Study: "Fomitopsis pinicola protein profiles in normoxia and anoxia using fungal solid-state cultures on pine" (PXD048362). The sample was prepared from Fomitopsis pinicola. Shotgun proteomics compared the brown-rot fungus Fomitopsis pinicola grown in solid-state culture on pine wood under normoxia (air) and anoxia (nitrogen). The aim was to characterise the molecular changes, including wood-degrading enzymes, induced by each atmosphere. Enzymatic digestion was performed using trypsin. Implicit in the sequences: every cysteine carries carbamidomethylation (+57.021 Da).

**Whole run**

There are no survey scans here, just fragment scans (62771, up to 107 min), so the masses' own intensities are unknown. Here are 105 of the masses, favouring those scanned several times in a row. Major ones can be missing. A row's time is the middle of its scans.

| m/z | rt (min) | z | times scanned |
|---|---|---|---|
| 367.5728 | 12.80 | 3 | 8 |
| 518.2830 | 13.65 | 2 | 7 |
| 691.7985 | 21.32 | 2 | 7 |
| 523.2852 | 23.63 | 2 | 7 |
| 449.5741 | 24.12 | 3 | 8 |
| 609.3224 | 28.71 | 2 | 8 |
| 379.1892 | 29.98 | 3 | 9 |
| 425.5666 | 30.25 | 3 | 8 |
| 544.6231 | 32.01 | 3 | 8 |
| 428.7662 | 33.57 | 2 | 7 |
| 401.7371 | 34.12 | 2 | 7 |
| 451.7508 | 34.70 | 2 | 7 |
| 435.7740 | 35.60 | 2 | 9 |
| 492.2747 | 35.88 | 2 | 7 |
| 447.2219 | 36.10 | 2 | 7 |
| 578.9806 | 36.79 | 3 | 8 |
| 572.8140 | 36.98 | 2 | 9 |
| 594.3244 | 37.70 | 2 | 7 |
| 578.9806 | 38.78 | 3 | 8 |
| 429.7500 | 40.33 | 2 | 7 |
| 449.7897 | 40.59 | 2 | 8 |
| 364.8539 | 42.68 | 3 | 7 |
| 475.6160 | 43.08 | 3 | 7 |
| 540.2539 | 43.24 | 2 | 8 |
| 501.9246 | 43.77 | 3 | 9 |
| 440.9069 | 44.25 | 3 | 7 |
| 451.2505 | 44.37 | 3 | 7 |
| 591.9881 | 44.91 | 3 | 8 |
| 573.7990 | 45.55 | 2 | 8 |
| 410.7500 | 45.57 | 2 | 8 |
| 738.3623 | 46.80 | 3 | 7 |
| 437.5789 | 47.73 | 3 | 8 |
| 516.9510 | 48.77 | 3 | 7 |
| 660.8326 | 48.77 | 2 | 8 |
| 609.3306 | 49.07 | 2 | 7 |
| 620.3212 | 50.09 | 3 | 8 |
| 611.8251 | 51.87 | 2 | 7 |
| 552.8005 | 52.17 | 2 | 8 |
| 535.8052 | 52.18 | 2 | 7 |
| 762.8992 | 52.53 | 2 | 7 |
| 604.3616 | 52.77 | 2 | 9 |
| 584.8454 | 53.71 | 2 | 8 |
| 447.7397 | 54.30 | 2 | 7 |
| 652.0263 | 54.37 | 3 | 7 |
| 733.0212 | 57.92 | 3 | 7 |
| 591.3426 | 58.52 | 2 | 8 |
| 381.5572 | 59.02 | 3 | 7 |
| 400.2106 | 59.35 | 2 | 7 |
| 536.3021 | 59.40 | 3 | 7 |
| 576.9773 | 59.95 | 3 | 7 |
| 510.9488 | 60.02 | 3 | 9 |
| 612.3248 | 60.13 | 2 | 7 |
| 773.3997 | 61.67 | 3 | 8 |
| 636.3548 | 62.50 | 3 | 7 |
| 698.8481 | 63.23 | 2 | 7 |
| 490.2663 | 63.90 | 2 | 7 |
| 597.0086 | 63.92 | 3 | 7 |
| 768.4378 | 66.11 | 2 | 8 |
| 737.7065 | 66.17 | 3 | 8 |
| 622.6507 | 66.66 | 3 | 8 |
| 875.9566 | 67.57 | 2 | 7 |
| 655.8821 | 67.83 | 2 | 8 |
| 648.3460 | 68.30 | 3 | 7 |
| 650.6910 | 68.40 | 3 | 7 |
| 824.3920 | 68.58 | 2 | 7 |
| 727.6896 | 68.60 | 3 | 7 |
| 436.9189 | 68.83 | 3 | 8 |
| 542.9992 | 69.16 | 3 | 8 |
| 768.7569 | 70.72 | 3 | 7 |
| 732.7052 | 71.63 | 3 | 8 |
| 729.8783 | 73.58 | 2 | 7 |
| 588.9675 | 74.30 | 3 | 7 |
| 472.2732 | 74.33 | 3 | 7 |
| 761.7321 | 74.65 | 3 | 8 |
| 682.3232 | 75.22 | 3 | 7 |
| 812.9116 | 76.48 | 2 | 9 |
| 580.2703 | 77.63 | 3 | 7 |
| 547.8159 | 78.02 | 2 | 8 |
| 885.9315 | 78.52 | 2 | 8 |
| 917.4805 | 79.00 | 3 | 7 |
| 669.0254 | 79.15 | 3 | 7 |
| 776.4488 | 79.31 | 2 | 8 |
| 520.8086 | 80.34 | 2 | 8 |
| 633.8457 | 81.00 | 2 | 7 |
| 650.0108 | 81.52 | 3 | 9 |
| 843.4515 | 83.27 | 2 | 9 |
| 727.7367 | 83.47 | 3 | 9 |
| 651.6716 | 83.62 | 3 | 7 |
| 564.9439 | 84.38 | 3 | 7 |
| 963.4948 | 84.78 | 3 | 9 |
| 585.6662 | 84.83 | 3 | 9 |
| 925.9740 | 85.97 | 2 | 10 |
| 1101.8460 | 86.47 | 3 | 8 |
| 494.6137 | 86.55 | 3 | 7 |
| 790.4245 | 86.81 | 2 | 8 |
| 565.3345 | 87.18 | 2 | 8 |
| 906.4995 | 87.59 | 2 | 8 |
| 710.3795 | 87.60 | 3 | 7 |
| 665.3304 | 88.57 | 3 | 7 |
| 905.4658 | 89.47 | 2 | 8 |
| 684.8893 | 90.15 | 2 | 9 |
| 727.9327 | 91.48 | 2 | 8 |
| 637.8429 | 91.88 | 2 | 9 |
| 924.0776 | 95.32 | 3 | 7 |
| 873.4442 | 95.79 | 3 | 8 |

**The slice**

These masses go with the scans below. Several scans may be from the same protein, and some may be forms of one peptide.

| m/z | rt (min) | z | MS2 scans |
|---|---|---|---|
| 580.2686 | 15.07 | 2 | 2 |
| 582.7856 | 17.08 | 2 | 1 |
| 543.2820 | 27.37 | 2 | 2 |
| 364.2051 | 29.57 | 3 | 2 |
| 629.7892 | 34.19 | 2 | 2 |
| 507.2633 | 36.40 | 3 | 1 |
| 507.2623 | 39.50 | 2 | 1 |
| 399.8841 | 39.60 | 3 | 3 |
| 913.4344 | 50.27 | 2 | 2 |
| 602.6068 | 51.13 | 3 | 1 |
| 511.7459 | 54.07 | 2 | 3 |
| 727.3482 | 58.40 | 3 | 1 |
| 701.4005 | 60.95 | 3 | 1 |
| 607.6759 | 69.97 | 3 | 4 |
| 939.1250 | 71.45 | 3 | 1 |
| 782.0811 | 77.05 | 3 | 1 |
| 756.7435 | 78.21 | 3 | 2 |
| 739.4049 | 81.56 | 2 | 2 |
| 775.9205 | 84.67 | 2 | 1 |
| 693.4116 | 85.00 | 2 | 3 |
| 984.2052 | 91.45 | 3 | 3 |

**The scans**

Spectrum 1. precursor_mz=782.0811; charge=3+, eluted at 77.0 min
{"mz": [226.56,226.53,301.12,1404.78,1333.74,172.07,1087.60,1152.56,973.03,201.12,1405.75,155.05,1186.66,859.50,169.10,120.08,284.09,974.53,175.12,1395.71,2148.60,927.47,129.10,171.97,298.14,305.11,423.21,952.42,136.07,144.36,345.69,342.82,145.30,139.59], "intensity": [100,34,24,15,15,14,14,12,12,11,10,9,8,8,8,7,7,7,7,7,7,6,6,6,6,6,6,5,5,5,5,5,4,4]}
Fragment ions:
301.12	b3
1404.78	y12
1333.74	y11
172.07	b2
1087.60	y9
973.03	y17^2
155.05	b2-NH3
1186.66	y10
859.50	y7
120.08	Imm-F
284.09	b3-NH3
974.53	y8
175.12	y1
Possible peptides:
* GNEVAQNNLAFVLDQDKSILR, probability 99%

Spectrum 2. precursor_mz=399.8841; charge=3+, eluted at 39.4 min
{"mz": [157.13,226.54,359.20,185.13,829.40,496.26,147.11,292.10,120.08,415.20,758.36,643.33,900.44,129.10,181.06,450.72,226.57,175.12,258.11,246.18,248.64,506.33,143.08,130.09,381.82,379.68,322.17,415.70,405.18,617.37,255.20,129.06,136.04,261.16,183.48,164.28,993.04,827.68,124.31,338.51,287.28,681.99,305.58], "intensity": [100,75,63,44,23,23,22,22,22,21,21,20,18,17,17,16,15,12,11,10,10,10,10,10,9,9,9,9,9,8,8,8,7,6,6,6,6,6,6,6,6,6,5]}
Fragment ions:
157.13	a2
359.20	y3
185.13	b2
829.40	y7
496.26	y4
120.08	Imm-F
415.20	y7^2
758.36	y6
643.33	y5
900.44	y8
450.72	y8^2
175.12	y1
258.11	int AAD
248.64	y4^2
143.08	int AA
379.68	y6^2
322.17	y5^2
405.18	int AADF
338.51	y9^3
Possible peptides:
* ALLAADFHPSR, probability 99%

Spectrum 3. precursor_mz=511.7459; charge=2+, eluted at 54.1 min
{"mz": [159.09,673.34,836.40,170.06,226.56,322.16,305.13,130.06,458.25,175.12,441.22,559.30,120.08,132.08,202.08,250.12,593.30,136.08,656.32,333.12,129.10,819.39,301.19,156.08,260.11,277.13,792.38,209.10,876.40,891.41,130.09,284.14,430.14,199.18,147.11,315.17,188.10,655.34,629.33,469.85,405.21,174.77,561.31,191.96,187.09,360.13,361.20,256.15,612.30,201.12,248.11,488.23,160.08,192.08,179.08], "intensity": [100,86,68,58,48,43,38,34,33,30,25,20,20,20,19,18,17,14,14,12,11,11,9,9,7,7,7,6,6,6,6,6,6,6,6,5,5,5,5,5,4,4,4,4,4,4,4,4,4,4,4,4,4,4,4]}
Fragment ions:
159.09	Imm-W
673.34	y5
836.40	y6
322.16	a2
458.25	y3
175.12	y1
441.22	y3-NH3
559.30	y4
136.08	Imm-Y
656.32	y5-NH3
361.20	y2
Possible peptides:
* WYNTPWR, probability 99%

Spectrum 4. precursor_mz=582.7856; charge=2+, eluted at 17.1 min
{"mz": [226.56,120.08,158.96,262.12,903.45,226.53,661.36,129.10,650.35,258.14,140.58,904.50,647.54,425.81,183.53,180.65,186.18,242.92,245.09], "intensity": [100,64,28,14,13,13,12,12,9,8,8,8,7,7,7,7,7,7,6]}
Fragment ions:
120.08	Imm-F
262.12	b2
903.45	y8
661.36	y6
129.10	y1-H2O
258.14	y2-NH3
245.09	b2-NH3
Possible peptides:
* FNNQSADIQK, probability 60%

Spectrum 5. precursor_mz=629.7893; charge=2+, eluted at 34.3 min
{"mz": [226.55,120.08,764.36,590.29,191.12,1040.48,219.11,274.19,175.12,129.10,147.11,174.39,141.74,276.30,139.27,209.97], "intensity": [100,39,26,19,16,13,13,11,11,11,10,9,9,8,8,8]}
Fragment ions:
120.08	Imm-F
764.36	y8
590.29	y6
191.12	a2
1040.48	y10
219.11	b2
175.12	y1
Possible peptides:
* AFFESSPGSSSR, probability 90%

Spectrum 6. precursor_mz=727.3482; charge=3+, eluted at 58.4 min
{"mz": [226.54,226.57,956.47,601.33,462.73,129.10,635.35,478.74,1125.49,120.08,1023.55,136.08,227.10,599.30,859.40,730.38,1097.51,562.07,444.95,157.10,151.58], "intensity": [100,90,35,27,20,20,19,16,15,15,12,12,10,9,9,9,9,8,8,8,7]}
Fragment ions:
956.47	y8
601.33	y5
129.10	a2
478.74	y8^2
1125.49	b10
136.08	Imm-Y
859.40	y7
730.38	y6
1097.51	a10
157.10	b2
Possible peptides:
* VGDYYYHGLGVPEEPETVR, probability 90%

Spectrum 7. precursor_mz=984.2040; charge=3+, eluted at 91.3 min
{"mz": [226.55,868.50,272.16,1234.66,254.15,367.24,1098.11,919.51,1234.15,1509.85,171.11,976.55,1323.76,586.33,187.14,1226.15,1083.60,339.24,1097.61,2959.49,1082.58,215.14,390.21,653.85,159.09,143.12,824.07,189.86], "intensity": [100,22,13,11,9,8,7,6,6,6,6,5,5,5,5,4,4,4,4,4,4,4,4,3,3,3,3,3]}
Fragment ions:
868.50	y9
272.16	b3
1234.66	y24^2 iso1
254.15	b3-H2O
367.24	b4-H2O
1098.11	y21^2 iso1
919.51	y18^2
1234.15	y24^2
1509.85	y15
171.11	b2
1323.76	y13
586.33	y6
187.14	int IT-CO
1097.61	y21^2
1082.58	y11
215.14	int IT
390.21	y4
653.85	y13-NH3^2
159.09	Imm-W
143.12	a2
Possible peptides:
* GITIVGTDGWLSIQSVQIVDGPKPVGGTR, probability 90%

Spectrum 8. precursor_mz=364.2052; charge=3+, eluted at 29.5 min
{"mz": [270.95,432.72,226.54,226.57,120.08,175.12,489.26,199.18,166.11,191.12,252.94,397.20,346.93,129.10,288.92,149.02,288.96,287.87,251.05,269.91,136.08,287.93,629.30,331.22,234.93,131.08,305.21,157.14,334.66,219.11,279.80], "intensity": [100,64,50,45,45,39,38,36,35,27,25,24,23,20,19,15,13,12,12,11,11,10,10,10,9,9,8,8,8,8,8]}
Fragment ions:
432.72	y7^2
120.08	Imm-F
175.12	y1
489.26	y8^2
199.18	a2
166.11	y2^2
191.12	int AF-CO
397.20	y6^2
629.30	y5-NH3
331.22	y2
219.11	int AF
Possible peptides:
* ILAFEADRR, probability 85%

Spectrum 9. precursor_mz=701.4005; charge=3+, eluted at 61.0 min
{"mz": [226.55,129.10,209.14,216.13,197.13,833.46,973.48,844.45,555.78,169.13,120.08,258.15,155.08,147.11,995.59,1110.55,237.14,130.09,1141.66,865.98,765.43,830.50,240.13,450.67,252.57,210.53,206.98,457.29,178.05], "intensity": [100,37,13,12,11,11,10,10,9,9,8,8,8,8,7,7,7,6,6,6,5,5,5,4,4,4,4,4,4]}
Fragment ions:
129.10	y1-H2O
209.14	a2
833.46	y16^2
147.11	y1
237.14	b2
130.09	y1-NH3
1141.66	y11
830.50	y8
Possible peptides:
* HVLSEKPVAPDVASGLELIK, probability 85%

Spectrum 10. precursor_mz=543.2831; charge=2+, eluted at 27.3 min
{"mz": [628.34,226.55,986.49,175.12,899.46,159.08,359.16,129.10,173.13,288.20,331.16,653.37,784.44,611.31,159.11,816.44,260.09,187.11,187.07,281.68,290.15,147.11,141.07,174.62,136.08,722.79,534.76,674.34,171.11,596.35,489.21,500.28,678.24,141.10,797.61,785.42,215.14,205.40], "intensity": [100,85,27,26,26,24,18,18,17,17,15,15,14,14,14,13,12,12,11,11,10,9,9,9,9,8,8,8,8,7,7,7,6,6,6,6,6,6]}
Fragment ions:
628.34	y5
986.49	y9
175.12	y1
899.46	y8
359.16	b4
288.20	y2
331.16	a4
784.44	y7
611.31	y5-NH3
159.11	a2
260.09	int SDG
187.11	b2
534.76	precursor-NH3^2
Possible peptides:
* VSDGVPNEIR, probability 99%

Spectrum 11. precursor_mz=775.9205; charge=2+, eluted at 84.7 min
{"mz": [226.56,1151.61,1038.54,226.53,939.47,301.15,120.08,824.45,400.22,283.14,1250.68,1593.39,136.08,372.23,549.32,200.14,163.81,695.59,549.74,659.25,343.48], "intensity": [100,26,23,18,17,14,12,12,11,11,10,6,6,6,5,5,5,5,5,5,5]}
Fragment ions:
1151.61	y9
1038.54	y8
939.47	y7
301.15	b3
120.08	Imm-F
824.45	y6
400.22	b4
283.14	b3-H2O
1250.68	y10
372.23	a4
549.32	y4
Possible peptides:
* ATQVLVDQFNFLR, probability 99%

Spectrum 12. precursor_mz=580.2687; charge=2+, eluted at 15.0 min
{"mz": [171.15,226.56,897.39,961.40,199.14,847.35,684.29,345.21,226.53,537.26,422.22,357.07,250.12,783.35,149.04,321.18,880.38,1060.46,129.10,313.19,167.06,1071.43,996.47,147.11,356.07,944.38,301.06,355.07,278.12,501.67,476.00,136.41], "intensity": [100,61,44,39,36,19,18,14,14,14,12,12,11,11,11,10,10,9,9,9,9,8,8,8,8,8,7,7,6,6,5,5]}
Fragment ions:
171.15	a2
897.39	y8-CH4SO
961.40	y8
199.14	b2
847.35	y7
684.29	y6
537.26	y5
422.22	y4
250.12	int NY-CO
783.35	y7-CH4SO
321.18	y3
1060.46	y9
129.10	y1-H2O
313.19	b3
147.11	y1
944.38	y8-NH3
278.12	int NY
Possible peptides:
* VVNYM[+15.9949]DTSSK, probability 99%

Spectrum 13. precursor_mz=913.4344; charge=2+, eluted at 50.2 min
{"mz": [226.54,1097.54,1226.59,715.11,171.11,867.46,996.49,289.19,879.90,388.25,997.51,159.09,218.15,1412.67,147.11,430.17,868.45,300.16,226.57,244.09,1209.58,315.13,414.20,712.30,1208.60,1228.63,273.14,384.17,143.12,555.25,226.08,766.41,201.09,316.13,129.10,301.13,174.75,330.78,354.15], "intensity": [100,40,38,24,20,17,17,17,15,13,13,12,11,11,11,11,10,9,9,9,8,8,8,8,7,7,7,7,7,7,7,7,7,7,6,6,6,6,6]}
Fragment ions:
1097.54	y10
1226.59	y11
171.11	b2
867.46	y8
996.49	y9
289.19	y3
388.25	y4
159.09	Imm-W
218.15	y2
1412.67	y12
147.11	y1
430.17	int ENW
300.16	b3
244.09	int EN
1209.58	y11-NH3
315.13	int AEN
414.20	b4
712.30	b6-NH3
273.14	int NW-CO
143.12	a2
226.08	int EN-H2O
766.41	y7
201.09	int AE
316.13	int WE
129.10	y1-H2O
301.13	int NW
Possible peptides:
* VAENWETETSYQVAAK, probability 99%

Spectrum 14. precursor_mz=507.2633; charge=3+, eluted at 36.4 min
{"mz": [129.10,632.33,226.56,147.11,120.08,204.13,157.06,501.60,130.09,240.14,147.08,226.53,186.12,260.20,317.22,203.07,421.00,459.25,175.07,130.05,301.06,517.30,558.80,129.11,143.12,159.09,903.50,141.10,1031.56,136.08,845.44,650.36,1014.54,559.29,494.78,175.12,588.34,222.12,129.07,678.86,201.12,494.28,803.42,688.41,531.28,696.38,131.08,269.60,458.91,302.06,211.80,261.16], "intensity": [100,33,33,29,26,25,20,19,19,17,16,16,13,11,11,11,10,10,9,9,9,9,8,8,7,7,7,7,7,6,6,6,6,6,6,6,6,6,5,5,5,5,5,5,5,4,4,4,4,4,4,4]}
Fragment ions:
129.10	y1-H2O
147.11	y1
130.09	y1-NH3
260.20	y2
203.07	b2
175.07	a2
159.09	Imm-W
903.50	y7
1031.56	y8
650.36	y11-H2O^2
688.41	y5
Possible peptides:
* SDTGKQSQEWLLK, probability 99%

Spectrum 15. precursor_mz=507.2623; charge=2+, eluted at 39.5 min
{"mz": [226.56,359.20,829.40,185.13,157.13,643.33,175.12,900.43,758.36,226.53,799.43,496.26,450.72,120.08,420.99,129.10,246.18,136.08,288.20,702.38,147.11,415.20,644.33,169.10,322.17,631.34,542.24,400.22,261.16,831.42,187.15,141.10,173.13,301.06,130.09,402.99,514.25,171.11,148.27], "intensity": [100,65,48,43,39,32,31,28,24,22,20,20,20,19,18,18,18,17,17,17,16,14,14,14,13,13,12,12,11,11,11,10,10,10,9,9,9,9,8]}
Relative to scan 2, this peptide measures about 184.12 Da lighter. The peaks in common include that scan's y4, y5, y5^2, y6, y7, y7^2, y8 and y8^2.
Fragment ions:
359.20	y3
829.40	y7
185.13	b2
157.13	a2
643.33	y5
175.12	y1
900.43	y8
758.36	y6
496.26	y4
450.72	y8^2
120.08	Imm-F
415.20	y7^2
322.17	y5^2
Possible peptides:
* LAADFHPSR, probability 99%

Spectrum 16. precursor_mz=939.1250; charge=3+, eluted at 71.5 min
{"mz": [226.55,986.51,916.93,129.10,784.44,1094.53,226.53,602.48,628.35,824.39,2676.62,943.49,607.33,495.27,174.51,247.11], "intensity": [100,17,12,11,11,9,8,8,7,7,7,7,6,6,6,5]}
Relative to scan 10, the neutral mass is about 1729.80 Da heavier. Recurring here: scan 10's y5, y7 and y9.
Fragment ions:
986.51	y9
784.44	y7
1094.53	b21^2
628.35	y5
607.33	y11^2
Possible peptides:
* DKDGNVTGETEEVIDKVSDGVPNEIR, probability 60%

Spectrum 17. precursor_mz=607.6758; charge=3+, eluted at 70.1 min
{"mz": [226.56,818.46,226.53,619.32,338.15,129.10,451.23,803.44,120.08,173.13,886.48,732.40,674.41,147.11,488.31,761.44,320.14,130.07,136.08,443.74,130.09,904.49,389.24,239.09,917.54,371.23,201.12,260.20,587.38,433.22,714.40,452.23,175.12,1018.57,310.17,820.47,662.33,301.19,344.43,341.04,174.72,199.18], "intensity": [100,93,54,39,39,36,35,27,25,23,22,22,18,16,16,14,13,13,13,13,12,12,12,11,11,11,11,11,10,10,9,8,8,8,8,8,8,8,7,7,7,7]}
Fragment ions:
818.46	y8
619.32	b6
338.15	b3
129.10	y1-H2O
451.23	b4
803.44	b8
173.13	int TV-CO
886.48	b9-H2O
732.40	b7
674.41	y6
147.11	y1
488.31	y4
761.44	y7
320.14	b3-H2O
443.74	b9-H2O^2
130.09	y1-NH3
904.49	b9
389.24	y3
371.23	y3-H2O
201.12	int TV
260.20	y2
587.38	y5
433.22	b4-H2O
714.40	b7-H2O
1018.57	y10
Possible peptides:
* EAHLPALATVGSSVVELK, probability 99%

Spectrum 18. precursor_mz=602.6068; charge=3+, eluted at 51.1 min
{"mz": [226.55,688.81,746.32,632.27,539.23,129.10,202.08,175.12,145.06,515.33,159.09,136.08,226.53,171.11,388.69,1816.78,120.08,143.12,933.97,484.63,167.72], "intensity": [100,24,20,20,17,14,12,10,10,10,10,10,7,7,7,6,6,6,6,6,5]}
Fragment ions:
688.81	y11^2
746.32	y12^2
632.27	y10^2
539.23	y9^2
202.08	b3
175.12	y1
145.06	b2
159.09	Imm-W
171.11	int GL
388.69	y6^2
143.12	int GL-CO
Possible peptides:
* SGGLDLWGEDESDNRR, probability 99%

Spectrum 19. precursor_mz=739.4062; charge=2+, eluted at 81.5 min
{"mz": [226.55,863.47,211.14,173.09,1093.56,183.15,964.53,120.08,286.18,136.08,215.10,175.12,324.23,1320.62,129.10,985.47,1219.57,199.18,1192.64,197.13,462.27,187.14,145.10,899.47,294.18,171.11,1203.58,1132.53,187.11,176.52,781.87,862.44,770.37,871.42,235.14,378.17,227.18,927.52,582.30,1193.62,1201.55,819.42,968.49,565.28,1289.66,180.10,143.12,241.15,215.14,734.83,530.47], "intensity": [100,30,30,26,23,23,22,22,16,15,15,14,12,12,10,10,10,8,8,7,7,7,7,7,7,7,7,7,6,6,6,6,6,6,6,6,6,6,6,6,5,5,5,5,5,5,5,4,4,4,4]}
Fragment ions:
863.47	y7
173.09	b2
1093.56	y9
964.53	y8
120.08	Imm-F
286.18	b3
136.08	Imm-Y
175.12	y1
1192.64	y10
145.10	a2
582.30	y4
565.28	y4-NH3
Possible peptides:
* TALVETPLAPYFR, probability 99%
Likely interfering peptide: VDVPLILM[+15.9949]TSFNTHEDTLR [z=3] - b2 215.10, y8 985.47, y9 1132.53, y10 1219.57, y11 1320.62

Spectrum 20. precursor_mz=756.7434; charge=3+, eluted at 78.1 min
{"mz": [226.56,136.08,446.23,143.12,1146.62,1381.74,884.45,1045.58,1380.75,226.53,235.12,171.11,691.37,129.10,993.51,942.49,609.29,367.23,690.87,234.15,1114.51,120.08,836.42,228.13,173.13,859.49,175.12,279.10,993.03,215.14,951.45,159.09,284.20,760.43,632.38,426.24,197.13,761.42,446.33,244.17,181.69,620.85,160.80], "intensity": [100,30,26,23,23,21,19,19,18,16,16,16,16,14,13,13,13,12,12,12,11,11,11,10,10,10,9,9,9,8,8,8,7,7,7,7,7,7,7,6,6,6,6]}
Fragment ions:
143.12	a2
1146.62	y10
884.45	y15-NH3^2
1045.58	y9
1380.75	y12
171.11	b2
691.37	y12^2 iso1
942.49	y16^2
367.23	b4-H2O
690.87	y12^2
120.08	Imm-F
859.49	y8
175.12	y1
993.03	y17^2
159.09	Imm-W
284.20	b3
760.43	y7
632.38	y6
Possible peptides:
* GLITVQEFPHTWVQSSVIAR, probability 99%

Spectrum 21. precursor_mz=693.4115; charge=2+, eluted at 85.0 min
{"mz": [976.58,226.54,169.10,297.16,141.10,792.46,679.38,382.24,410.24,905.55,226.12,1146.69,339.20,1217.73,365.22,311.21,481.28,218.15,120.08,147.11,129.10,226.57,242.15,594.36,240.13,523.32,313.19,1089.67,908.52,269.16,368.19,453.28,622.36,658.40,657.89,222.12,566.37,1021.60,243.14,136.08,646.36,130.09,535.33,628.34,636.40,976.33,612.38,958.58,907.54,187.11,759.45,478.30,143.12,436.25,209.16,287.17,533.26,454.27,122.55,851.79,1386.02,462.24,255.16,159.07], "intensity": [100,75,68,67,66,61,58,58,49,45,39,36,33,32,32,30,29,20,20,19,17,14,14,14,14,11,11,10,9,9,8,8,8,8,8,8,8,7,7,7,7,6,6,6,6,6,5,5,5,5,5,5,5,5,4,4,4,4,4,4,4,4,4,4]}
Fragment ions:
976.58	y10
169.10	b2
297.16	b4
141.10	a2
792.46	y8
679.38	y7
382.24	a5
410.24	b5
905.55	y9
226.12	int PAG
1146.69	y12
339.20	int PAGI
1217.73	y13
365.22	y3
481.28	b6
218.15	y2
120.08	Imm-F
147.11	y1
129.10	y1-H2O
242.15	int AGI
594.36	b7
240.13	b3
523.32	int PAGIAI
313.19	int AGIA
1089.67	y11
908.52	b11
269.16	a4
453.28	y9^2
622.36	y6
657.89	y14^2
222.12	b3-H2O
566.37	a7
1021.60	b12
130.09	y1-NH3
535.33	y5
958.58	y10-H2O
478.30	y4
Possible peptides:
* APAGIAILGSGIFAK, probability 99%

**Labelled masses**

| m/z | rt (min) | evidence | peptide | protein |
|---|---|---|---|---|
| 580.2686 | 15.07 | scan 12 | VVNYM[+15.9949]DTSSK | NAD-binding protein (S8FUM8) |
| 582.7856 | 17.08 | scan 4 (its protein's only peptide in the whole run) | FNNQSADIQK (uncertain) | Uncharacterized protein (S8EQX4), if the peptide is right (rests on one peptide) |
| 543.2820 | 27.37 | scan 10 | VSDGVPNEIR | NAD-binding protein (S8FUM8) |
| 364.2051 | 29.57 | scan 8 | ILAFEADRR | V-type proton ATPase subunit (S8G4Q9) |
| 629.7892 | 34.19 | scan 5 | AFFESSPGSSSR | V-type proton ATPase subunit (S8G4Q9) |
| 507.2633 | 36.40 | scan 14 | SDTGKQSQEWLLK | Peptide hydrolase (S8FQM2) |
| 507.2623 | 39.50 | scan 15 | LAADFHPSR | Peptide hydrolase (S8FQM2) |
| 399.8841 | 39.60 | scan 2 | ALLAADFHPSR | Peptide hydrolase (S8FQM2) |
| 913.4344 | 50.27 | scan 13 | VAENWETETSYQVAAK | NAD-binding protein (S8FUM8) |
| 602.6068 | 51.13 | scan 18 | SGGLDLWGEDESDNRR | HCP-like protein (S8EC46) |
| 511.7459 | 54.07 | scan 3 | WYNTPWR | NAD-binding protein (S8FUM8) |
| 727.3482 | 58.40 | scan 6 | VGDYYYHGLGVPEEPETVR | HCP-like protein (S8EC46) |
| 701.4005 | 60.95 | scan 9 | HVLSEKPVAPDVASGLELIK | NAD-binding protein (S8FUM8) |
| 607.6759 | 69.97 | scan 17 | EAHLPALATVGSSVVELK | NAD-binding protein (S8FUM8) |
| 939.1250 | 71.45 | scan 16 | DKDGNVTGETEEVIDKVSDGVPNEIR (uncertain) | NAD-binding protein (S8FUM8), if the peptide is right |
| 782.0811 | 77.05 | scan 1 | GNEVAQNNLAFVLDQDKSILR | HCP-like protein (S8EC46) |
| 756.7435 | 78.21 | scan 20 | GLITVQEFPHTWVQSSVIAR | Peptide hydrolase (S8FQM2) |
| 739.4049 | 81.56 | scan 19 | TALVETPLAPYFR | V-type proton ATPase subunit (S8G4Q9) |
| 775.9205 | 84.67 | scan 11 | ATQVLVDQFNFLR | V-type proton ATPase subunit (S8G4Q9) |
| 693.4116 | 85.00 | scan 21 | APAGIAILGSGIFAK | NAD-binding protein (S8FUM8) |
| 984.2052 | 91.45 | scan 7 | GITIVGTDGWLSIQSVQIVDGPKPVGGTR | NAD-binding protein (S8FUM8) |

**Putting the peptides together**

- Scans 1, 6 and 18: 3 peptides of HCP-like protein (FOMPIDRAFT_1143800, S8EC46, Fomitopsis schrenkii). These scans cover residues 603-623, 659-677 and 756-771 of its 933 residues.
- Scans 2, 14, 15 and 20: 4 peptides of Peptide hydrolase (FOMPIDRAFT_1115220, S8FQM2, Fomitopsis schrenkii). These scans cover residues 132-144, 160-179 and 227-237 of its 391 residues.
- Scans 3, 7, 9, 10, 12, 13, 17 and 21: 8 peptides of NAD-binding protein (FOMPIDRAFT_1041084, S8FUM8, Fomitopsis schrenkii). These scans cover residues 2-34, 107-126, 141-156, 173-189, 270-298 and 323-332 of its 378 residues. Scan 16 may belong here too.
- Scans 5, 8, 11 and 19: 4 peptides of V-type proton ATPase subunit (FOMPIDRAFT_69178, S8G4Q9, Fomitopsis schrenkii). These scans cover residues 71-83, 150-162, 208-216 and 273-284 of its 373 residues.